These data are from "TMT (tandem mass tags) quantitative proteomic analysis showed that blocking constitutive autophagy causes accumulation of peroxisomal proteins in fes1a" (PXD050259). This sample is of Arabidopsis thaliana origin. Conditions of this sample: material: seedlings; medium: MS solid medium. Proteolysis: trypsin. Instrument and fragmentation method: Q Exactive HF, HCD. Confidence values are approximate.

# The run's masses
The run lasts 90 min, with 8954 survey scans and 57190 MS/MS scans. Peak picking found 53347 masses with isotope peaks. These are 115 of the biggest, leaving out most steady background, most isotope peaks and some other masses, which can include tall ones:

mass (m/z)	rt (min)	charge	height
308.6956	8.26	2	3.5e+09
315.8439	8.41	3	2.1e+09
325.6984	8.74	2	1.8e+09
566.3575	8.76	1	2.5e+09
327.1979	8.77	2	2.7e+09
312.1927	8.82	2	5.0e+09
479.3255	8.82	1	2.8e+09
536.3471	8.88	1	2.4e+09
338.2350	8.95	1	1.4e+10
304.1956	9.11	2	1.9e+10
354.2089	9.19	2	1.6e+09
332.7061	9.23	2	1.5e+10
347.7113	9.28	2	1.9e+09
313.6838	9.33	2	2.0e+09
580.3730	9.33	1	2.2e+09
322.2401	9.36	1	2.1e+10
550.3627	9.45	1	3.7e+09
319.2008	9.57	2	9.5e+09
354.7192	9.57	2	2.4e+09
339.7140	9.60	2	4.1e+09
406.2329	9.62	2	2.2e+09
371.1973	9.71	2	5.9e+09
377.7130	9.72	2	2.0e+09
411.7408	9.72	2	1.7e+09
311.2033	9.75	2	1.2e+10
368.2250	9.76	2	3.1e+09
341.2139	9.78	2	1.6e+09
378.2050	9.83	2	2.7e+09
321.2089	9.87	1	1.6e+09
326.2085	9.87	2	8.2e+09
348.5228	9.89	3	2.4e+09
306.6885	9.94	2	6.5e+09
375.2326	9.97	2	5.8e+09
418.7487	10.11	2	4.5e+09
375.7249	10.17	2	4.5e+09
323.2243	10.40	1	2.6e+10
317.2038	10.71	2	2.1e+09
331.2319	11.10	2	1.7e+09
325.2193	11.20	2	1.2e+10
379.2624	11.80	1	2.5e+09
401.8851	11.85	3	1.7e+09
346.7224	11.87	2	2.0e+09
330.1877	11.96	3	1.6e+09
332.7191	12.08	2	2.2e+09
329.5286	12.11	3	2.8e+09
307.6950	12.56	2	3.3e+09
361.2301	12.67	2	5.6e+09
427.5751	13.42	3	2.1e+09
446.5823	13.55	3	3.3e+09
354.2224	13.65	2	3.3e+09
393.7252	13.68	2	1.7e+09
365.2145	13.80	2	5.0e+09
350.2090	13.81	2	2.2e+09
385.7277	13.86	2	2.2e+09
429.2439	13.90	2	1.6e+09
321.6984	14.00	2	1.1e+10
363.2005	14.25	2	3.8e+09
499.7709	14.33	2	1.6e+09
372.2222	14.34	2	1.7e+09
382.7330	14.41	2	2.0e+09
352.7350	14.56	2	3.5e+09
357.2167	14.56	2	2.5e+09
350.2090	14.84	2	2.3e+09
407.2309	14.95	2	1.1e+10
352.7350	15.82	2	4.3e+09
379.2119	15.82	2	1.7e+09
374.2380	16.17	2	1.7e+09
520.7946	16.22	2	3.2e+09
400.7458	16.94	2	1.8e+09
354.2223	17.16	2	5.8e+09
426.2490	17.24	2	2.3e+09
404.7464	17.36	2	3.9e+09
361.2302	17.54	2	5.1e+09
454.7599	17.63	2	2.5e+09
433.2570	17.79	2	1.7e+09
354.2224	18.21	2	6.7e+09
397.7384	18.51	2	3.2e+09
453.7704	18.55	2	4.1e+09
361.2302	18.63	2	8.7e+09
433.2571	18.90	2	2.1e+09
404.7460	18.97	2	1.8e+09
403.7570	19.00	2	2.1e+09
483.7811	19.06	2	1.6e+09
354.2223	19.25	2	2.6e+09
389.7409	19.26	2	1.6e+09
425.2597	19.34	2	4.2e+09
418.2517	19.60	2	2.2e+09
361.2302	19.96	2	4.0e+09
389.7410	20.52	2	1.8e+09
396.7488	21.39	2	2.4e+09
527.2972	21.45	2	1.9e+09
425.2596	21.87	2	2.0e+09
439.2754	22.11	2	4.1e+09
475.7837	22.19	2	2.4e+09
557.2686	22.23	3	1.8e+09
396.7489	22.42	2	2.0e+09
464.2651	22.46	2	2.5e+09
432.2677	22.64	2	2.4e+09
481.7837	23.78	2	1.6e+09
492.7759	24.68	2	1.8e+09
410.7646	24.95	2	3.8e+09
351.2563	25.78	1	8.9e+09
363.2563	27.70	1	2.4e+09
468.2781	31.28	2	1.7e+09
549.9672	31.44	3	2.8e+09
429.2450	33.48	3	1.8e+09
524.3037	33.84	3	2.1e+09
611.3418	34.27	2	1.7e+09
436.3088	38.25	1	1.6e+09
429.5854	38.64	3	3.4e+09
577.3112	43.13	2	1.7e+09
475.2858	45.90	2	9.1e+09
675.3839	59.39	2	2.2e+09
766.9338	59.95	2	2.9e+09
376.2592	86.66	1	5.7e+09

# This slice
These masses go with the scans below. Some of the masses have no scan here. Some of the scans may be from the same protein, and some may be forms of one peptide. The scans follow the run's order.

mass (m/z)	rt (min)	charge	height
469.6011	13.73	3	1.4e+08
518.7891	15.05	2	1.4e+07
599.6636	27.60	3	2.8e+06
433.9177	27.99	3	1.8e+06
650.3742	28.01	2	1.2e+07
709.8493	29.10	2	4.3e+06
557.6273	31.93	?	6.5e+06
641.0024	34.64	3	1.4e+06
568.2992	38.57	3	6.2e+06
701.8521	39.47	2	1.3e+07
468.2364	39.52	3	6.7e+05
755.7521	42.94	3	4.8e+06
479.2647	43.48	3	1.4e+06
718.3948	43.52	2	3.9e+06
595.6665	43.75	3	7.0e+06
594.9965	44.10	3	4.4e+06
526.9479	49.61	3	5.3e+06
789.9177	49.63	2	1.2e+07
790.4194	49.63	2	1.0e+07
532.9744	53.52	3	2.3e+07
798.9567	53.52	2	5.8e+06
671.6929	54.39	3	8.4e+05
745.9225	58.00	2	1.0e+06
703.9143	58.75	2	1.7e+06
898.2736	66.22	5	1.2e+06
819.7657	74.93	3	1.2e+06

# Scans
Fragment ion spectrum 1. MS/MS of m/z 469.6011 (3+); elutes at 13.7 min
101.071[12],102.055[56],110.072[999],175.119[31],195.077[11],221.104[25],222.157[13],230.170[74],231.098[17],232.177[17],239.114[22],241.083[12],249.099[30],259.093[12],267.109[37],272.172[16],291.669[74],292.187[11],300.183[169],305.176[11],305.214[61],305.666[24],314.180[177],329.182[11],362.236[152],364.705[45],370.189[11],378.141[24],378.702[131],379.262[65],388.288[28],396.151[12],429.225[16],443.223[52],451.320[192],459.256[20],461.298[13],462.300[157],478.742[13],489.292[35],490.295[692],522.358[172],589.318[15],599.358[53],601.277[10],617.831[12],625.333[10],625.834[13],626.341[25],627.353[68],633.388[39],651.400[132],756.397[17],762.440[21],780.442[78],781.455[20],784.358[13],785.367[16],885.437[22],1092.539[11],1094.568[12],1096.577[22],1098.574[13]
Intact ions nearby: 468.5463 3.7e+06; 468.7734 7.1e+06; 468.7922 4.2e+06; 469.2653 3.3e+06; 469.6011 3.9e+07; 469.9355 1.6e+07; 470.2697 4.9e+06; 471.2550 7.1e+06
Explained peaks: [(451.320, "y1+"), (522.358, "y2+"), (651.400, "y3+"), (780.442, "y4+"), (459.256, "y5++"), (362.236, "b1+"), (490.295, "b2+"), (627.353, "b3+"), (314.180, "b3++"), (756.397, "b4+"), (378.702, "b4++"), (885.437, "b5+"), (443.223, "b5++"), (478.742, "b6++"), (633.388, "y3-H2O+"), (305.176, "b3-H2O++"), (305.666, "b3-NH3++"), (370.189, "b4-NH3++"), (462.300, "a2+"), (599.358, "a3+"), (231.098, "EE-CO internal"), (239.114, "HE-CO internal"), (241.083, "EE-H2O internal"), (249.099, "HE-H2O internal"), (259.093, "EE internal"), (267.109, "HE internal"), (378.141, "HEE-H2O internal"), (396.151, "HEE internal"), (101.071, "imm(Q)"), (102.055, "imm(E)"), (110.072, "imm(H)"), (305.214, "intact tag")]
Peptide matches:
1. [+304.2071]-GQHEEAK[+304.2071] | firm, 99%
Source protein: Sugar transport protein 1 (STP1, P23586)

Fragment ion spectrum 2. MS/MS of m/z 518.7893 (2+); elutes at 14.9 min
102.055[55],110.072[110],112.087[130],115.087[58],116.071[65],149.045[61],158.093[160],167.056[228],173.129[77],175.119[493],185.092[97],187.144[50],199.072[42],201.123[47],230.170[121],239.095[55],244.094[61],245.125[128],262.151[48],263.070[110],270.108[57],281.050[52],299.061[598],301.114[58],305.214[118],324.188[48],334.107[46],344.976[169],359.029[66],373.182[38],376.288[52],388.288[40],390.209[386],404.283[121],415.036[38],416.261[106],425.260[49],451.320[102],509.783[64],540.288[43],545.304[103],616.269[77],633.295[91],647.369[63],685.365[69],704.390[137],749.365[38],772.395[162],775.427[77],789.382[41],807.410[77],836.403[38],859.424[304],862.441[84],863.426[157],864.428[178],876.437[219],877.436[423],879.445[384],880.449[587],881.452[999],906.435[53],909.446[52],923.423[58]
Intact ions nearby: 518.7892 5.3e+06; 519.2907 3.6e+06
Explained peaks: [(175.119, "y1+"), (262.151, "y2+"), (390.209, "y4+"), (633.295, "y6+"), (404.283, "b1+"), (647.369, "b3+"), (704.390, "b4+"), (775.427, "b5+"), (158.093, "y1-NH3+"), (245.125, "y2-NH3+"), (373.182, "y4-NH3+"), (616.269, "y6-NH3+"), (376.288, "a1+"), (509.783, "prec-H2O++"), (301.114, "NEG internal"), (102.055, "imm(E)"), (112.087, "imm(R-NH3)"), (305.214, "intact tag")]
Peptide matches:
1. [+304.2071]-VNEGASR | tentative, 60%
Source protein: Late embryogenesis abundant protein (LEA) family protein (AXX17_At5g42430, A0A178UQA5), if the peptide is right

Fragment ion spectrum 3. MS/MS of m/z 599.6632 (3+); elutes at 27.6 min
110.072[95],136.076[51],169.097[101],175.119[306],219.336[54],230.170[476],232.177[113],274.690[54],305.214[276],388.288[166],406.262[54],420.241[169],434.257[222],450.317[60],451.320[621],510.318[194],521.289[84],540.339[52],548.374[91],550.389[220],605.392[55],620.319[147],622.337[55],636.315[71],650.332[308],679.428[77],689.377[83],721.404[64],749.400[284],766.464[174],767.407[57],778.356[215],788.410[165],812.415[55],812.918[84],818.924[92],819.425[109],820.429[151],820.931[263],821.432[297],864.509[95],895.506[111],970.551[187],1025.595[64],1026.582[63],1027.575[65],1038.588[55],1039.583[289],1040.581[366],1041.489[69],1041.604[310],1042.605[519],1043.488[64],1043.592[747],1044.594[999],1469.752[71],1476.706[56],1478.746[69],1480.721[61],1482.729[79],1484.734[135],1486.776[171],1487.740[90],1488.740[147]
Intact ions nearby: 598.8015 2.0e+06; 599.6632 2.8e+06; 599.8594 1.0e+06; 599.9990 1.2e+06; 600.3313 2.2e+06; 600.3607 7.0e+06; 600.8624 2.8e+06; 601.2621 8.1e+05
Explained peaks: [(175.119, "y1+"), (510.318, "y6++"), (689.377, "y9++"), (420.241, "b1+"), (778.356, "b4+"), (521.289, "a2+"), (305.214, "intact tag")]
Peptide matches:
1. [+304.2071]-DENDANK[+304.2071]LNR | good, 90%
Source protein: Coatomer subunit beta-1 (At4g31480, Q9SV21) (or a close relative)

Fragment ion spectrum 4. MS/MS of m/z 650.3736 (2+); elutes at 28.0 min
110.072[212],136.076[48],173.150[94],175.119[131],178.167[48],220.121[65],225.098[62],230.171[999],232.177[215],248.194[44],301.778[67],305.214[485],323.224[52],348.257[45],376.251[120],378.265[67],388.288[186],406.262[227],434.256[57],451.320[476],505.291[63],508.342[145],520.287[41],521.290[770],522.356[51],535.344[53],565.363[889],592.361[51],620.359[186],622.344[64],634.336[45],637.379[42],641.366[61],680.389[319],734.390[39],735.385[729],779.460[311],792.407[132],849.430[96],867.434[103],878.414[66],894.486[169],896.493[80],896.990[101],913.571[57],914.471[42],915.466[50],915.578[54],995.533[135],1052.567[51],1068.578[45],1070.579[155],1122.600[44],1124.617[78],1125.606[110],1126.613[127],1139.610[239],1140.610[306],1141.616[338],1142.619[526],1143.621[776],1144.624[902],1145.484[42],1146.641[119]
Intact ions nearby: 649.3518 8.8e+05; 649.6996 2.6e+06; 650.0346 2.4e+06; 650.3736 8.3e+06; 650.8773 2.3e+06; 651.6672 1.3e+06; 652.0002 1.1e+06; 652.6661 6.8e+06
Explained peaks: [(451.320, "y1+"), (508.342, "y2+"), (565.363, "y3+"), (680.389, "y4+"), (779.460, "y5+"), (894.486, "y6+"), (406.262, "b1+"), (521.290, "b2+"), (620.359, "b3+"), (735.385, "b4+"), (792.407, "b5+"), (849.430, "b6+"), (378.265, "a1+"), (592.361, "a3+"), (641.366, "prec-H2O++"), (305.214, "intact tag")]
Peptide matches:
1. [+304.2071]-TDVDGGK[+304.2071] | firm, 99%
Source protein: Ras-related protein RABG3c (RABG3C, Q9LW76) (or a close relative)

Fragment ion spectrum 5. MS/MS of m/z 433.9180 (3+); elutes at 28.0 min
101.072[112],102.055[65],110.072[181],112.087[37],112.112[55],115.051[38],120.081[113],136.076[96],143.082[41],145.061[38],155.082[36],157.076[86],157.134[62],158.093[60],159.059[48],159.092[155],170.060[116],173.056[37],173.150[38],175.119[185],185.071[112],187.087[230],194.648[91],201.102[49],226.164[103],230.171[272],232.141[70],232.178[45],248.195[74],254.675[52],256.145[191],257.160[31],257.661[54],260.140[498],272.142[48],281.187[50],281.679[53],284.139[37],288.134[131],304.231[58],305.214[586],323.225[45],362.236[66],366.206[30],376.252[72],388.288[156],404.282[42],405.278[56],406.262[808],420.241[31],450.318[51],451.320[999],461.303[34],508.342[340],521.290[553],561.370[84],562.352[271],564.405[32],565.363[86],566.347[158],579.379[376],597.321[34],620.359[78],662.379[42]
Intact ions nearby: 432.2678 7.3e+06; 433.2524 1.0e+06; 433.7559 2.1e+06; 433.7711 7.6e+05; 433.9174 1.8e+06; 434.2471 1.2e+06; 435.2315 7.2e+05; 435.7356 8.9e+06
Same neutral mass as scan 4, at another charge and at about the same time. Shared peaks include that scan's b1+, b2+, b3+, y1+, y2+ and y3+.
Explained peaks: [(451.320, "y1+"), (226.164, "y1++"), (508.342, "y2+"), (254.675, "y2++"), (565.363, "y3+"), (406.262, "b1+"), (521.290, "b2+"), (620.359, "b3+"), (662.379, "y4-H2O+"), (305.214, "intact tag")]
Peptide matches:
1. [+304.2071]-TDVDGGK[+304.2071] | good, 95%
Source protein: Ras-related protein RABG3c (RABG3C, Q9LW76) (or a close relative)

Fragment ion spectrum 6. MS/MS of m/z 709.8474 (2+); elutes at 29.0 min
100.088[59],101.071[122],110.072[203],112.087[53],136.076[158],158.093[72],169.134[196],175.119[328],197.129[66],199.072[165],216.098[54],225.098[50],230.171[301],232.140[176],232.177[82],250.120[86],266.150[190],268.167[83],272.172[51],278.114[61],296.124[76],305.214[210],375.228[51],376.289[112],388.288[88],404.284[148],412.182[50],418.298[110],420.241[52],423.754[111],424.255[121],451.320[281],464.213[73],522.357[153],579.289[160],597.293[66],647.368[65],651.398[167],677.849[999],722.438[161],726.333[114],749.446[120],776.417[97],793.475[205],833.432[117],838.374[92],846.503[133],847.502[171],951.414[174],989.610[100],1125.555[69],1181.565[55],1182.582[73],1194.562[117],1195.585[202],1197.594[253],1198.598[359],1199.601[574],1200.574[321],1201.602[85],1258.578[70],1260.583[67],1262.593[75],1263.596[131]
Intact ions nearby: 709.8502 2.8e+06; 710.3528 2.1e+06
Explained peaks: [(175.119, "y1+"), (404.284, "b1+"), (647.368, "b4+"), (776.417, "b5+"), (833.432, "b6+"), (158.093, "y1-NH3+"), (579.289, "y5-CH4SO+"), (951.414, "y9-CH4SO+"), (376.289, "a1+"), (677.849, "prec-CH4SO++"), (112.087, "imm(R-NH3)"), (136.076, "imm(Y)"), (305.214, "intact tag")]
Peptide matches:
1. [+304.2071]-VGGEEGYTM[+15.9949]R | good, 90%
Source protein: Long chain acyl-CoA synthetase 8 (LACS8, Q9SJD4)

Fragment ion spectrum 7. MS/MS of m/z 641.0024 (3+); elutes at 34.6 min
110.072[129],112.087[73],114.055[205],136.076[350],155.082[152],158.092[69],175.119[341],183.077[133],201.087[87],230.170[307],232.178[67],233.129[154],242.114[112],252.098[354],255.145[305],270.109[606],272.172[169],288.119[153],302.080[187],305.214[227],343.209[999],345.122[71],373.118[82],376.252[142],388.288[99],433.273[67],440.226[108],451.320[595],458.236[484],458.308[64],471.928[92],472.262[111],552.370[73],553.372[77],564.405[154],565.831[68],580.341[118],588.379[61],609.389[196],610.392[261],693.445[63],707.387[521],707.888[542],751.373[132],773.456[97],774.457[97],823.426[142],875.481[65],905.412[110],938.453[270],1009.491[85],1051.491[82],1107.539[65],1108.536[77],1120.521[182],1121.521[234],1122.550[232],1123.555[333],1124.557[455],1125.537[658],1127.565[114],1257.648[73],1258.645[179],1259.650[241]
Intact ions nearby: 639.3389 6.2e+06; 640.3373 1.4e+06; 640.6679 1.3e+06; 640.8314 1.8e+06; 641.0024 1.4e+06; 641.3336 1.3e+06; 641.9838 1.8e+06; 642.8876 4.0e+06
Explained peaks: no assignments
Peptide matches: none found

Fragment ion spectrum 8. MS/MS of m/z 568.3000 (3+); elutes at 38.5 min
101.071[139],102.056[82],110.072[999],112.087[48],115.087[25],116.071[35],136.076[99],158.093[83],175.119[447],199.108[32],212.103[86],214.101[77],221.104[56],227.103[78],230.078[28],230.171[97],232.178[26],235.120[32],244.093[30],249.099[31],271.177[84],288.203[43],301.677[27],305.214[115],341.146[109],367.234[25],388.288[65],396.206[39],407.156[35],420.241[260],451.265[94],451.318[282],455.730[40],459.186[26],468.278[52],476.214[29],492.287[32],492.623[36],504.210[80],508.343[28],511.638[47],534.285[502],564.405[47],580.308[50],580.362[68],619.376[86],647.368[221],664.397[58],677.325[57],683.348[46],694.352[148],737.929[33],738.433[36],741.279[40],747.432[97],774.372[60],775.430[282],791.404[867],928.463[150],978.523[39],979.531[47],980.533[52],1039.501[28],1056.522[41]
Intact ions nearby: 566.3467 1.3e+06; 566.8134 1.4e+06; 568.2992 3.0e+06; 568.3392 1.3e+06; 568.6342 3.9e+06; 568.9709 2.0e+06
Explained peaks: [(175.119, "y1+"), (288.203, "y2+"), (451.265, "y3+"), (580.308, "y4+"), (694.352, "y5+"), (791.404, "y6+"), (396.206, "y6++"), (928.463, "y7+"), (1056.522, "y8+"), (420.241, "b1+"), (534.285, "b2+"), (647.368, "b3+"), (775.430, "b4+"), (158.093, "y1-NH3+"), (271.177, "y2-NH3+"), (677.325, "y5-NH3+"), (774.372, "y6-NH3+"), (455.730, "y7-H2O++"), (1039.501, "y8-NH3+"), (619.376, "a3+"), (747.432, "a4+"), (212.103, "PN internal"), (235.120, "HP internal"), (244.093, "NE internal"), (341.146, "PNE internal"), (407.156, "NEY internal"), (504.210, "PNEY internal"), (101.071, "imm(Q)"), (102.056, "imm(E)"), (110.072, "imm(H)"), (112.087, "imm(R-NH3)"), (136.076, "imm(Y)"), (305.214, "intact tag")]
Peptide matches:
1. [+304.2071]-N[+0.9840]NLQHPNEYIR | firm, 98%
Source protein: Coatomer subunit beta-1 (At4g31480, Q9SV21) (or a close relative)

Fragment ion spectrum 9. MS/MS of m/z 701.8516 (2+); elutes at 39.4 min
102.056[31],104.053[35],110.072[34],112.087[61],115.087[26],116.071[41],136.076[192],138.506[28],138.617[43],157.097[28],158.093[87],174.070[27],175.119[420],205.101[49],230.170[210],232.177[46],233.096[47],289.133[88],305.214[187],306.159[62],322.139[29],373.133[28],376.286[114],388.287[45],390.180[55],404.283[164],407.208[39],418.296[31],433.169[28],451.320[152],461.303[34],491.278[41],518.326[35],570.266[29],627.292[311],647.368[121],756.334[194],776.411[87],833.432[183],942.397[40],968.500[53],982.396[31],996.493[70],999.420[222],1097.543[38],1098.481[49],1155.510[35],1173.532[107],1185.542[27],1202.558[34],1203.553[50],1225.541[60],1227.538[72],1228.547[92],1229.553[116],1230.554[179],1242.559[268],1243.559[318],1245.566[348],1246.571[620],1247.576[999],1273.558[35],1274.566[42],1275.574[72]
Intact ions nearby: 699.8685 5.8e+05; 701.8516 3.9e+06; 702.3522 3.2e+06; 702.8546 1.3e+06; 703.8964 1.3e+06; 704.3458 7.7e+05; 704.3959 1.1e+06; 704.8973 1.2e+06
Relative to scan 6, this peptide measures about 15.99 Da lighter. The peaks in common include scan 6's b1+, b4+, b5+, b6+ and y1+.
Explained peaks: [(175.119, "y1+"), (306.159, "y2+"), (407.208, "y3+"), (570.266, "y4+"), (627.292, "y5+"), (756.334, "y6+"), (942.397, "y8+"), (999.420, "y9+"), (404.283, "b1+"), (461.303, "b2+"), (518.326, "b3+"), (647.368, "b4+"), (776.411, "b5+"), (833.432, "b6+"), (996.493, "b7+"), (1097.543, "b8+"), (158.093, "y1-NH3+"), (289.133, "y2-NH3+"), (390.180, "y3-NH3+"), (982.396, "y9-NH3+"), (376.286, "a1+"), (968.500, "a7+"), (322.139, "GYT internal"), (373.133, "GGEE internal"), (102.056, "imm(E)"), (104.053, "imm(M)"), (112.087, "imm(R-NH3)"), (136.076, "imm(Y)"), (305.214, "intact tag")]
Peptide matches:
1. [+304.2071]-VGGEEGYTMR | firm, 99%
Source protein: Long chain acyl-CoA synthetase 8 (LACS8, Q9SJD4)

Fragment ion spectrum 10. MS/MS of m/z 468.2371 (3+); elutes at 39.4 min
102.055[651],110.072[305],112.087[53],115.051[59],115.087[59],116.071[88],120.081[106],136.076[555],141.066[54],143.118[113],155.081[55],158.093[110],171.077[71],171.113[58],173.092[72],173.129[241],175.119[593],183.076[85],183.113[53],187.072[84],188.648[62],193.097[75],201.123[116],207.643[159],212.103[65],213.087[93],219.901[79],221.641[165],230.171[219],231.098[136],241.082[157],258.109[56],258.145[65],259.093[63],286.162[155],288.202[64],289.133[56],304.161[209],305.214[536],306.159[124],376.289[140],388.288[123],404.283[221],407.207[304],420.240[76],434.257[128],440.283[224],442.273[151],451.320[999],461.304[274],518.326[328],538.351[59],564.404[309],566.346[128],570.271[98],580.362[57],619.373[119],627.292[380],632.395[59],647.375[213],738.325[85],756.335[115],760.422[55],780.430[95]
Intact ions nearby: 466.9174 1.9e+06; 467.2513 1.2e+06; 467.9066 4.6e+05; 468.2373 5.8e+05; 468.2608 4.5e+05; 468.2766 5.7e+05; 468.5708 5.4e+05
Same neutral mass as scan 9, at another charge and at about the same time. The peaks in common include scan 9's b3+, b4+, y1+, y2+, y3+, y4+, y5+ and y6+.
Explained peaks: [(175.119, "y1+"), (306.159, "y2+"), (407.207, "y3+"), (570.271, "y4+"), (627.292, "y5+"), (756.335, "y6+"), (404.283, "b1+"), (461.304, "b2+"), (518.326, "b3+"), (647.375, "b4+"), (158.093, "y1-NH3+"), (289.133, "y2-NH3+"), (738.325, "y6-H2O+"), (376.289, "a1+"), (619.373, "a4+"), (102.055, "imm(E)"), (112.087, "imm(R-NH3)"), (136.076, "imm(Y)"), (305.214, "intact tag")]
Peptide matches:
1. [+304.2071]-VGGEEGYTMR | firm, 99%
Source protein: Long chain acyl-CoA synthetase 8 (LACS8, Q9SJD4)

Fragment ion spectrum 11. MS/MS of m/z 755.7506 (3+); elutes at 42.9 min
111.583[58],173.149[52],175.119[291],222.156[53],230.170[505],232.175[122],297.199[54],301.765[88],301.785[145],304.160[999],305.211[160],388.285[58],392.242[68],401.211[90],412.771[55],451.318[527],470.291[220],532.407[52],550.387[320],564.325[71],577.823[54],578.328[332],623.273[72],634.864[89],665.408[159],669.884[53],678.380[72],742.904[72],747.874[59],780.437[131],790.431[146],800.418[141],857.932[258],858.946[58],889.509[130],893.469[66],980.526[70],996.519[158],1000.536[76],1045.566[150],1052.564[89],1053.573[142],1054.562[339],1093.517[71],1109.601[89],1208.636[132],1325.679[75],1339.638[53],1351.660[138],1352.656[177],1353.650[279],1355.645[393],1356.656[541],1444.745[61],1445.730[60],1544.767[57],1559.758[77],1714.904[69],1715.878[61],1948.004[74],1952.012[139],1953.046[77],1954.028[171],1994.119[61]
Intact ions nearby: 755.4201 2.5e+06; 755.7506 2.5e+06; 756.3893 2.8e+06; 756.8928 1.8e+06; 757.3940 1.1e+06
Explained peaks: [(451.318, "y1+"), (550.387, "y2+"), (665.408, "y3+"), (780.437, "y4+"), (996.519, "y6+"), (1109.601, "y7+"), (1325.679, "y9+"), (392.242, "b1+"), (412.771, "b2++"), (470.291, "b3++"), (578.328, "b5++"), (634.864, "b6++"), (678.380, "b7++"), (742.904, "b8++"), (800.418, "b9++"), (857.932, "b10++"), (669.884, "b7-NH3++"), (305.211, "intact tag")]
Peptide matches:
1. [+304.2071]-SK[+304.2071]DSELSEDDVK[+304.2071] picked at isotope +1 | firm, 99%
Source protein: 4-coumarate--CoA ligase 1 (4CL1, Q42524)

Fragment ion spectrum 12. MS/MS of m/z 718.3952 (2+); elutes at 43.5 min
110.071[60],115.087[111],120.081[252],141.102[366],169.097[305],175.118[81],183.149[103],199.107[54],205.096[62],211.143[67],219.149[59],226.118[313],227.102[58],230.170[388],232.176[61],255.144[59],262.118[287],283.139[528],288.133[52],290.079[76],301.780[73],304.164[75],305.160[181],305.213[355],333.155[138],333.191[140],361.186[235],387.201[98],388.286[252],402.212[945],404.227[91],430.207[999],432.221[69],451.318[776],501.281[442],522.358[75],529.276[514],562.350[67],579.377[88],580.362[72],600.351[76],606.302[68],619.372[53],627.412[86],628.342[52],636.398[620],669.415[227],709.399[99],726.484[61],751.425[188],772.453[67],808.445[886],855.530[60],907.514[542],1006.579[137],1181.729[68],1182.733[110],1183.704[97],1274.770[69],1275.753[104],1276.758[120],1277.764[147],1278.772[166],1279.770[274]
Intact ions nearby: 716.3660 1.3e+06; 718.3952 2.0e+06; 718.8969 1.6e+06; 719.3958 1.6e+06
Explained peaks: [(451.318, "y1+"), (579.377, "y2+"), (636.398, "y3+"), (751.425, "y4+"), (808.445, "y5+"), (907.514, "y6+"), (1006.579, "y7+"), (169.097, "b2+"), (226.118, "b3+"), (283.139, "b4+"), (430.207, "b5+"), (529.276, "b6+"), (628.342, "b7+"), (562.350, "y2-NH3+"), (619.372, "y3-NH3+"), (141.102, "a2+"), (255.144, "a4+"), (402.212, "a5+"), (501.281, "a6+"), (600.351, "a7+"), (205.096, "GF internal"), (262.118, "GGF internal"), (304.164, "GFV internal"), (333.155, "AGGF internal"), (361.186, "GGFV internal"), (120.081, "imm(F)"), (305.213, "intact tag")]
Peptide matches:
1. PAGGFVVGDGQK[+304.2071] | firm, 99%
Source protein: Sugar transport protein 1 (STP1, P23586)

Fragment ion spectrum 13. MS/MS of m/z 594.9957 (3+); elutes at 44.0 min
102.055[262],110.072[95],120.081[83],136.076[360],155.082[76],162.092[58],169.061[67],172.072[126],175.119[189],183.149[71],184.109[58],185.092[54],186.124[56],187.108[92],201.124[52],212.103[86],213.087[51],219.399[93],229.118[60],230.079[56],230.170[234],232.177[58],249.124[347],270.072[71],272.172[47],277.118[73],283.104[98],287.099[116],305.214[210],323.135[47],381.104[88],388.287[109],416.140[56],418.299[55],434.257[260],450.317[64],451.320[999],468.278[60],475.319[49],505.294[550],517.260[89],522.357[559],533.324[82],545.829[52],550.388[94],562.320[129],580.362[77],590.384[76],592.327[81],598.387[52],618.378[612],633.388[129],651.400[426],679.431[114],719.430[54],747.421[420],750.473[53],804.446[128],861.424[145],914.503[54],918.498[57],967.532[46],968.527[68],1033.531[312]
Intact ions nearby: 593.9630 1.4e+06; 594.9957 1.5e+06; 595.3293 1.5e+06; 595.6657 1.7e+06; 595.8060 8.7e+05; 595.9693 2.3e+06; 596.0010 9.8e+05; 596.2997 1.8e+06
Explained peaks: [(451.320, "y1+"), (522.357, "y2+"), (651.400, "y3+"), (750.473, "y4+"), (434.257, "b1+"), (505.294, "b2+"), (618.378, "b3+"), (747.421, "b4+"), (804.446, "b5+"), (633.388, "y3-H2O+"), (590.384, "a3+"), (719.430, "a4+"), (172.072, "GN internal"), (201.124, "VE-CO internal"), (229.118, "VE internal"), (230.079, "ND internal"), (287.099, "GND internal"), (416.140, "EGND internal"), (102.055, "imm(E)"), (305.214, "intact tag")]
Peptide matches:
1. [+304.2071]-EALEGNDVEAK[+304.2071] | firm, 99%
Source protein: Coatomer subunit beta-1 (At4g31480, Q9SV21) (or a close relative)

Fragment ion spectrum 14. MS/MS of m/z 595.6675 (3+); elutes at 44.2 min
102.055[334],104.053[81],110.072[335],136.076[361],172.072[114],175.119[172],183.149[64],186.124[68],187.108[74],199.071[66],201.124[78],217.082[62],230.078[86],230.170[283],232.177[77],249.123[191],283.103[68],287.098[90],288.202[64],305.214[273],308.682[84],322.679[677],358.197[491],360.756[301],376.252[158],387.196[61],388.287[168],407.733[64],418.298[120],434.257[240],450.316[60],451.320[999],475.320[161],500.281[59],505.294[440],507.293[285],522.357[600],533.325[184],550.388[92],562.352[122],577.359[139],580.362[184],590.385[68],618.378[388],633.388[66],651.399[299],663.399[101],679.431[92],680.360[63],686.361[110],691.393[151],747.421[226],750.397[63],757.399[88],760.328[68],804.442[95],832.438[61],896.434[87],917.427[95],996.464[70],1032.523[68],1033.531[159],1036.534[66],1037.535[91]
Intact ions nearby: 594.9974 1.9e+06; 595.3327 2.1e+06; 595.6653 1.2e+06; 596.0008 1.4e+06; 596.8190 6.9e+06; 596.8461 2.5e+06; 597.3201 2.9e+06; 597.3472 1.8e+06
Explained peaks: [(451.320, "y1+"), (522.357, "y2+"), (651.399, "y3+"), (434.257, "b1+"), (505.294, "b2+"), (618.378, "b3+"), (747.421, "b4+"), (804.442, "b5+"), (633.388, "y3-H2O+"), (590.385, "a3+"), (287.098, "GND internal"), (102.055, "imm(E)"), (305.214, "intact tag")]
Peptide matches:
1. [+304.2071]-EALEGNDVEAK[+304.2071] picked at isotope +2 | firm, 98%
Source protein: Coatomer subunit beta-1 (At4g31480, Q9SV21) (or a close relative)

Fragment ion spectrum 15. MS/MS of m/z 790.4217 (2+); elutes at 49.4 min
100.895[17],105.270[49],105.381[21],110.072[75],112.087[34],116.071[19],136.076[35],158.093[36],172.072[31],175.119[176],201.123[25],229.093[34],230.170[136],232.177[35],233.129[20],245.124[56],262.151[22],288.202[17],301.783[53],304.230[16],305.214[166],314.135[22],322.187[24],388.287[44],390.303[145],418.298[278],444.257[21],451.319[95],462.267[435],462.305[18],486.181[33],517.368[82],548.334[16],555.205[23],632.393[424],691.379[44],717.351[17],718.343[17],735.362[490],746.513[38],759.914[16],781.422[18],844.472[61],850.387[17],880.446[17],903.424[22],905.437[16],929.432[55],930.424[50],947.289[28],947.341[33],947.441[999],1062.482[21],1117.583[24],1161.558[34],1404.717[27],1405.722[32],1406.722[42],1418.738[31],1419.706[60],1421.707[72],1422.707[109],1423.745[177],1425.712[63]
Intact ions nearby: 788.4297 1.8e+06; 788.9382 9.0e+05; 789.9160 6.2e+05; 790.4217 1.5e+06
Explained peaks: [(175.119, "y1+"), (262.151, "y2+"), (462.267, "y4+"), (735.362, "y7+"), (850.387, "y8+"), (947.441, "y9+"), (418.298, "b1+"), (517.368, "b2+"), (632.393, "b3+"), (844.472, "b5+"), (1404.717, "b11+"), (158.093, "y1-NH3+"), (245.124, "y2-NH3+"), (444.257, "y4-H2O+"), (717.351, "y7-H2O+"), (718.343, "y7-NH3+"), (929.432, "y9-H2O+"), (930.424, "y9-NH3+"), (390.303, "a1+"), (201.123, "SL internal"), (314.135, "PDT internal"), (486.181, "PDTGD internal"), (112.087, "imm(R-NH3)"), (305.214, "intact tag"), (1405.722, "b11+ isotope"), (1406.722, "b11+ 2nd isotope")]
Peptide matches:
1. [+304.2071]-IVDPDTGDSLSR picked at isotope +1 | firm, 99%
Source protein: 4-coumarate--CoA ligase 1 (4CL1, Q42524)

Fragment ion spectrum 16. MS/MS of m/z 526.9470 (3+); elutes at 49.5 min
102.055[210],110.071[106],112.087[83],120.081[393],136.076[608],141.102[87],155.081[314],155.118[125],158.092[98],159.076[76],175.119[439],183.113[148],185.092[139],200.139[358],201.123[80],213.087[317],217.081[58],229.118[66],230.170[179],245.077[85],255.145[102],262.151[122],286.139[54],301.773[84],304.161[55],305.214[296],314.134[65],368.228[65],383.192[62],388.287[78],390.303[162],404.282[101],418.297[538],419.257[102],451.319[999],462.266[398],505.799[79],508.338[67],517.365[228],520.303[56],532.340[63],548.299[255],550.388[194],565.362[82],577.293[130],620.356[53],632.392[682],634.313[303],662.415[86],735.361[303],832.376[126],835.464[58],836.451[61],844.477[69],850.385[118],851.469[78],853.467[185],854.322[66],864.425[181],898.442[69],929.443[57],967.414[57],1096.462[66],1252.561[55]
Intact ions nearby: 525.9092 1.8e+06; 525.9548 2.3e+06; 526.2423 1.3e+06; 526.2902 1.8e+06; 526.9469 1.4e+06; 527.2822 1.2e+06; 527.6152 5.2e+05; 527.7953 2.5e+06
Explained peaks: [(175.119, "y1+"), (262.151, "y2+"), (462.266, "y4+"), (577.293, "y5+"), (634.313, "y6+"), (735.361, "y7+"), (850.385, "y8+"), (418.297, "b1+"), (517.365, "b2+"), (632.392, "b3+"), (844.477, "b5+"), (158.092, "y1-NH3+"), (832.376, "y8-H2O+"), (390.303, "a1+"), (314.134, "PDT internal"), (112.087, "imm(R-NH3)"), (305.214, "intact tag")]
Peptide matches:
1. [+304.2071]-IVDPDTGDSLSR | firm, 99%
Source protein: 4-coumarate--CoA ligase 1 (4CL1, Q42524)

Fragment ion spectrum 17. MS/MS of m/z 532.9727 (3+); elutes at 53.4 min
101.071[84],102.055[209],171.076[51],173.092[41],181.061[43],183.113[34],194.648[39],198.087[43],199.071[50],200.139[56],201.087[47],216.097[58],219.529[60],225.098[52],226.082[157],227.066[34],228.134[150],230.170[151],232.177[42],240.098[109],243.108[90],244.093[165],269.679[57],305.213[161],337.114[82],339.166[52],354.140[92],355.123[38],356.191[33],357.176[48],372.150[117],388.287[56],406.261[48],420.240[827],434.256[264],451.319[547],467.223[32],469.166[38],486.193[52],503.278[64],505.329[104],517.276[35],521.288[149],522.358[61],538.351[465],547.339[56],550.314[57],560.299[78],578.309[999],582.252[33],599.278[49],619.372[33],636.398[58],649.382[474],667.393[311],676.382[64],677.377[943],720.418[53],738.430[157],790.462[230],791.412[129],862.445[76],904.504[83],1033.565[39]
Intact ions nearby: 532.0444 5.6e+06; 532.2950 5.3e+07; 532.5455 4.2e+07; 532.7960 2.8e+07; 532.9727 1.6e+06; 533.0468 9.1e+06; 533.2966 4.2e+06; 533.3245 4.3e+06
Explained peaks: [(451.319, "y1+"), (522.358, "y2+"), (636.398, "y3+"), (434.256, "b1+"), (547.339, "b2+"), (676.382, "b3+"), (791.412, "b4+"), (862.445, "b5+"), (505.329, "y2-NH3+"), (619.372, "y3-NH3+"), (904.504, "y6-NH3+"), (517.276, "y7-NH3++"), (406.261, "a1+"), (102.055, "imm(E)"), (305.213, "intact tag")]
Peptide matches:
1. [+304.2071]-ELEDAVNAK[+304.2071] | firm, 99%
Source protein: 4-coumarate--CoA ligase 1 (4CL1, Q42524)
Apparently also in the isolation window: [+304.2071]-ESGVINEQNLAESK[+304.2071]/4 at m/z 532.30, with b2+ 521.288, y2+ 538.351, b3+ 578.309, y3+ 667.393, b4+ 677.377, y4+ 738.430, b5+ 790.462

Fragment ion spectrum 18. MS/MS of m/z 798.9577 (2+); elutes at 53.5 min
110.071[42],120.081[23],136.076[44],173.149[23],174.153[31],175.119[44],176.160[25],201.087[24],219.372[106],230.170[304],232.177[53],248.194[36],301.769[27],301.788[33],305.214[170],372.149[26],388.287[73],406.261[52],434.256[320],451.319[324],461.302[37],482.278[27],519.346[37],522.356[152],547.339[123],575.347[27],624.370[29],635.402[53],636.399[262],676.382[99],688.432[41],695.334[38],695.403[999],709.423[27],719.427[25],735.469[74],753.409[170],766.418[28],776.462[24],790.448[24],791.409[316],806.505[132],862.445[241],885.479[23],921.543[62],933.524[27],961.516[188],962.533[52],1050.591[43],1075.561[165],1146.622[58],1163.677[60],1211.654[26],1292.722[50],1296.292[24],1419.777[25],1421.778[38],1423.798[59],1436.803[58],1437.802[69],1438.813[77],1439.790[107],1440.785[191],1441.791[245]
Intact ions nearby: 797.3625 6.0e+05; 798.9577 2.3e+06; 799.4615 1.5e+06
The same neutral mass as scan 17, at another charge and at about the same time. Shared peaks include that scan's b1+, b2+, b3+, b4+, b5+, y1+, y2+ and y3+.
Explained peaks: [(451.319, "y1+"), (522.356, "y2+"), (636.399, "y3+"), (735.469, "y4+"), (806.505, "y5+"), (434.256, "b1+"), (547.339, "b2+"), (676.382, "b3+"), (791.409, "b4+"), (862.445, "b5+"), (961.516, "b6+"), (1075.561, "b7+"), (1146.622, "y8-NH3+"), (406.261, "a1+"), (519.346, "a2+"), (933.524, "a6+"), (790.448, "prec-NH3++"), (305.214, "intact tag")]
Peptide matches:
1. [+304.2071]-ELEDAVNAK[+304.2071] | firm, 99%
Source protein: 4-coumarate--CoA ligase 1 (4CL1, Q42524)

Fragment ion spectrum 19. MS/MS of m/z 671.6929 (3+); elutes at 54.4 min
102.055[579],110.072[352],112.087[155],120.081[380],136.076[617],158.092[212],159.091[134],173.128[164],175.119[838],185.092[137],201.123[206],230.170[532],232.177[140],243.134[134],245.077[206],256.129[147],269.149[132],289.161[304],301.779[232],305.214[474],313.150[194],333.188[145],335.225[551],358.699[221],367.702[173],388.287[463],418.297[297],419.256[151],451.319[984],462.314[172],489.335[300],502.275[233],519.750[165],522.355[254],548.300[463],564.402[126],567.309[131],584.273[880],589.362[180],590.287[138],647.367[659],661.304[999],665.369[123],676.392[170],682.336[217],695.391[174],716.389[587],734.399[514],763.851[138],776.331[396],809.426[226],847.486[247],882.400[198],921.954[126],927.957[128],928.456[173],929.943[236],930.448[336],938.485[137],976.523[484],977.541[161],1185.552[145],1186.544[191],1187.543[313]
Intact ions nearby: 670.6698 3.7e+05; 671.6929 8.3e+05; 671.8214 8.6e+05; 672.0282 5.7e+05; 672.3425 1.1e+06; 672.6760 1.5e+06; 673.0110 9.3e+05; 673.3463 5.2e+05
Explained peaks: [(695.391, "y3+"), (809.426, "y4+"), (938.485, "y5+"), (419.256, "b1+"), (548.300, "b2+"), (647.367, "b3+"), (734.399, "b4+"), (847.486, "b5+"), (976.523, "b6+"), (245.077, "y2-H2O+"), (716.389, "b4-H2O+"), (102.055, "imm(E)"), (305.214, "intact tag")]
Peptide matches:
1. [+304.2071]-NEVSLEVENK[+304.2071]ED | firm, 99%
Source protein: Heme-binding-like protein At3g10130, chloroplastic (At3g10130, Q9SR77)

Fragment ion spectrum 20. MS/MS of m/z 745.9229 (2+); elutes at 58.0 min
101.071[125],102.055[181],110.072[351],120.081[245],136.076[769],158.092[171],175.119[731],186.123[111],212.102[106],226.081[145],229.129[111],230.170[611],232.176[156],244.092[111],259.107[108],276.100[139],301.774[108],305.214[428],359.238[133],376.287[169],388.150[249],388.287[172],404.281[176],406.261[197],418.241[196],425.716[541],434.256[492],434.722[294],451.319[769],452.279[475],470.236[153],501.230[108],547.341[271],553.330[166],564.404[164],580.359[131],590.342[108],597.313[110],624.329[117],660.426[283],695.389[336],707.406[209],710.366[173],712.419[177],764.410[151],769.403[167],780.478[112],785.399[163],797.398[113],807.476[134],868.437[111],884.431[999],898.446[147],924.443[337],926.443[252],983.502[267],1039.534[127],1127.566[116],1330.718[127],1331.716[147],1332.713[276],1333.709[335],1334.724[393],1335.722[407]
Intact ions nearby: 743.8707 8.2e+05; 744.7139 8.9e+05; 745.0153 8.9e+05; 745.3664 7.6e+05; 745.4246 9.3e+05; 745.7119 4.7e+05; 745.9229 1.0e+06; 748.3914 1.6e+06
Explained peaks: [(451.319, "y1+"), (564.404, "y2+"), (780.478, "y4+"), (434.256, "b1+"), (710.366, "b3+"), (797.398, "b4+"), (926.443, "b5+"), (1039.534, "b6+"), (406.261, "a1+"), (553.330, "a2+"), (769.403, "a4+"), (898.446, "a5+"), (102.055, "imm(E)"), (120.081, "imm(F)"), (305.214, "intact tag")]
Peptide matches:
1. [+304.2071]-EFESELK[+304.2071] picked at isotope +1 | good, 95%
Source protein: Sec-independent protein translocase protein TATA, chloroplastic (TATA, Q9LKU2)

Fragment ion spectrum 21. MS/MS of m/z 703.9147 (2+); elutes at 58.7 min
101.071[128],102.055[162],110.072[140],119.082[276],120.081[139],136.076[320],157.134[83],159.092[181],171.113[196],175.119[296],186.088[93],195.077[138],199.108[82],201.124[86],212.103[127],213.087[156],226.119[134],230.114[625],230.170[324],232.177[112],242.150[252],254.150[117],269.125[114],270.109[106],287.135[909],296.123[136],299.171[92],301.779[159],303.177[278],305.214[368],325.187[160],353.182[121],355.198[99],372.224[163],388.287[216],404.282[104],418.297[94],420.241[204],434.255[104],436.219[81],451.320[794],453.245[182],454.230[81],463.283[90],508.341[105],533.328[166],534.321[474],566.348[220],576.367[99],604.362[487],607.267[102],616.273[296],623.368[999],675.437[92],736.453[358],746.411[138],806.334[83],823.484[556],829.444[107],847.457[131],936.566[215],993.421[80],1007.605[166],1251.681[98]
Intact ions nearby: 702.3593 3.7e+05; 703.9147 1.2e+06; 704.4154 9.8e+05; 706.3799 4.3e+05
Explained peaks: [(451.320, "y1+"), (566.348, "y2+"), (623.368, "y3+"), (736.453, "y4+"), (823.484, "y5+"), (936.566, "y6+"), (1007.605, "y7+"), (230.114, "b2+"), (287.135, "b3+"), (212.103, "b2-H2O+"), (213.087, "b2-NH3+"), (269.125, "b3-H2O+"), (270.109, "b3-NH3+"), (453.245, "b5-H2O+"), (454.230, "b5-NH3+"), (171.113, "GI internal"), (186.088, "QG internal"), (201.124, "LS internal"), (242.150, "GIA internal"), (299.171, "QGI internal"), (101.071, "imm(Q)"), (305.214, "intact tag")]
Peptide matches:
1. TQGIALSLGDK[+304.2071] | firm, 99%
Source protein: Coatomer subunit beta-1 (At4g31480, Q9SV21) (or a close relative)

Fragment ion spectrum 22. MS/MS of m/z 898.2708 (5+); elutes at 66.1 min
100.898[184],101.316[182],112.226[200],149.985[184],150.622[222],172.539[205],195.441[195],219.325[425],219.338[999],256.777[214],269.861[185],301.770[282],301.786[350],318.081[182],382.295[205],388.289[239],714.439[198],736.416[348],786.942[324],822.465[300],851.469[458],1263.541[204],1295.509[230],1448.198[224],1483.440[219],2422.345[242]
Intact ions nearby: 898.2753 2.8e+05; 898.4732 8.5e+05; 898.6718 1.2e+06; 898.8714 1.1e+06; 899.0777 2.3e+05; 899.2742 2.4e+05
Explained peaks: [(822.465, "y9++"), (736.416, "b7++"), (786.942, "b8++"), (851.469, "b9++")]
Peptide matches:
1. [+304.2071]-EFESELK[+304.2071]TEPEESVAESSQVATSNK[+304.2071]EEEK[+304.2071] | tentative, 60%
Source protein: Sec-independent protein translocase protein TATA, chloroplastic (TATA, Q9LKU2), if the peptide is right

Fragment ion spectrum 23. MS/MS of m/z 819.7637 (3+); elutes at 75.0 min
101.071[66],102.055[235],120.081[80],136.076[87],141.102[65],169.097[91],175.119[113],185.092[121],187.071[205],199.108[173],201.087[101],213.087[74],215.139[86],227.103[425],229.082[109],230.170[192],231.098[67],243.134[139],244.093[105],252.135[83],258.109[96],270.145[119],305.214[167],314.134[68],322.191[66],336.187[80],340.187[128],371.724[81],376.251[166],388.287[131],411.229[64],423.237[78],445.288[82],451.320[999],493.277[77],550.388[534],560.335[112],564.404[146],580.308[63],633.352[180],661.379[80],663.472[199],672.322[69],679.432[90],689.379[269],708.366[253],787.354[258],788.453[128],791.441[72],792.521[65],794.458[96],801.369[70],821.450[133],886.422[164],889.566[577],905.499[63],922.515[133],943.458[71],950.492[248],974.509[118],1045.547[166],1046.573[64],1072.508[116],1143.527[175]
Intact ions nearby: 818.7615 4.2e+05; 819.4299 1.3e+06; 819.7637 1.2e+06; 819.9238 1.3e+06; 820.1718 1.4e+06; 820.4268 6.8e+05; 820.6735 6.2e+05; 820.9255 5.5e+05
Explained peaks: [(451.320, "y1+"), (564.404, "y2+"), (679.432, "y3+"), (794.458, "y4+"), (922.515, "y5+"), (493.277, "b2+"), (580.308, "b3+"), (708.366, "b4+"), (821.450, "b5+"), (950.492, "b6+"), (101.071, "imm(Q)"), (102.055, "imm(E)"), (305.214, "intact tag")]
Peptide matches:
1. [+304.2071]-GMSQLELEDQVQDDLK[+304.2071] picked at isotope +1 | good, 85%
2. [+304.2071]-GMSQLELEDQ[+0.9840]VQDDLK[+304.2071] | speculative, 15%
Source protein: Coatomer subunit beta-1 (At4g31480, Q9SV21) (or a close relative)

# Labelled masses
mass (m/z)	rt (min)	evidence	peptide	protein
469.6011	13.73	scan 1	[+304.2071]-GQHEEAK[+304.2071]	STP1
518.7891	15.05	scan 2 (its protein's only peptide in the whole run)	[+304.2071]-VNEGASR (uncertain)	Late embryogenesis abundant protein (LEA) family protein (A0A178UQA5), if the peptide is right (rests on one peptide)
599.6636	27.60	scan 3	[+304.2071]-DENDANK[+304.2071]LNR	At4g31480 (or a close relative)
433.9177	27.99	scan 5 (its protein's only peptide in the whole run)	[+304.2071]-TDVDGGK[+304.2071]	RABG3C (or a close relative) (rests on one peptide)
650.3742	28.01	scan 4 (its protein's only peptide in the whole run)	[+304.2071]-TDVDGGK[+304.2071]	RABG3C (or a close relative) (rests on one peptide)
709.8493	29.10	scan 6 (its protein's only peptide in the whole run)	[+304.2071]-VGGEEGYTM[+15.9949]R	LACS8 (rests on one peptide)
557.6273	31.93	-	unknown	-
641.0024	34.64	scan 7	unknown	-
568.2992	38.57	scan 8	[+304.2071]-N[+0.9840]NLQHPNEYIR	At4g31480 (or a close relative)
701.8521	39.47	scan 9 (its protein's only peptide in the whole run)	[+304.2071]-VGGEEGYTMR	LACS8 (rests on one peptide)
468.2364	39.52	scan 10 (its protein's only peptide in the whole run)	[+304.2071]-VGGEEGYTMR	LACS8 (rests on one peptide)
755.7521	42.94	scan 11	[+304.2071]-SK[+304.2071]DSELSEDDVK[+304.2071] picked at isotope +1	4CL1
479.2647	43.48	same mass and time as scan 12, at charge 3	PAGGFVVGDGQK[+304.2071]	STP1
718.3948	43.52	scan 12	PAGGFVVGDGQK[+304.2071]	STP1
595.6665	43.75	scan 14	[+304.2071]-EALEGNDVEAK[+304.2071] picked at isotope +2	At4g31480 (or a close relative)
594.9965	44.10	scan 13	[+304.2071]-EALEGNDVEAK[+304.2071]	At4g31480 (or a close relative)
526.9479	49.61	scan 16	[+304.2071]-IVDPDTGDSLSR	4CL1
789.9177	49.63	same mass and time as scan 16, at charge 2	[+304.2071]-IVDPDTGDSLSR	4CL1
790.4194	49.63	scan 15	[+304.2071]-IVDPDTGDSLSR picked at isotope +1	4CL1
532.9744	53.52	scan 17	[+304.2071]-ELEDAVNAK[+304.2071]	4CL1
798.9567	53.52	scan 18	[+304.2071]-ELEDAVNAK[+304.2071]	4CL1
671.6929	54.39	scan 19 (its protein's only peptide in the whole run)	[+304.2071]-NEVSLEVENK[+304.2071]ED	At3g10130 (rests on one peptide)
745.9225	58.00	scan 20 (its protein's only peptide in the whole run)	[+304.2071]-EFESELK[+304.2071] picked at isotope +1	TATA (rests on one peptide)
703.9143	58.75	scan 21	TQGIALSLGDK[+304.2071]	At4g31480 (or a close relative)
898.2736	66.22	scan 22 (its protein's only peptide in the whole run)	[+304.2071]-EFESELK[+304.2071]TEPEESVAESSQVATSNK[+304.2071]EEEK[+304.2071] (uncertain)	TATA, if the peptide is right (rests on one peptide)
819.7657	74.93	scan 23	[+304.2071]-GMSQLELEDQVQDDLK[+304.2071] picked at isotope +1	At4g31480 (or a close relative)

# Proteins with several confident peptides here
- Scans 1 and 12: 2 peptides of Sugar transport protein 1 (STP1, P23586). These scans cover residues 2-13 and 233-239 of its 522 residues.
- Scans 3, 8, 13, 14, 21 and 23: 5 peptides of Coatomer subunit beta-1 (At4g31480, Q9SV21). These scans cover residues 24-34, 103-113, 683-698, 707-716 and 929-939 of its 948 residues. Each could also come from a close relative.
- Scans 11, 15, 16, 17 and 18: 3 peptides of 4-coumarate--CoA ligase 1 (4CL1, Q42524). These scans cover residues 336-344, 392-403 and 507-518 of its 561 residues.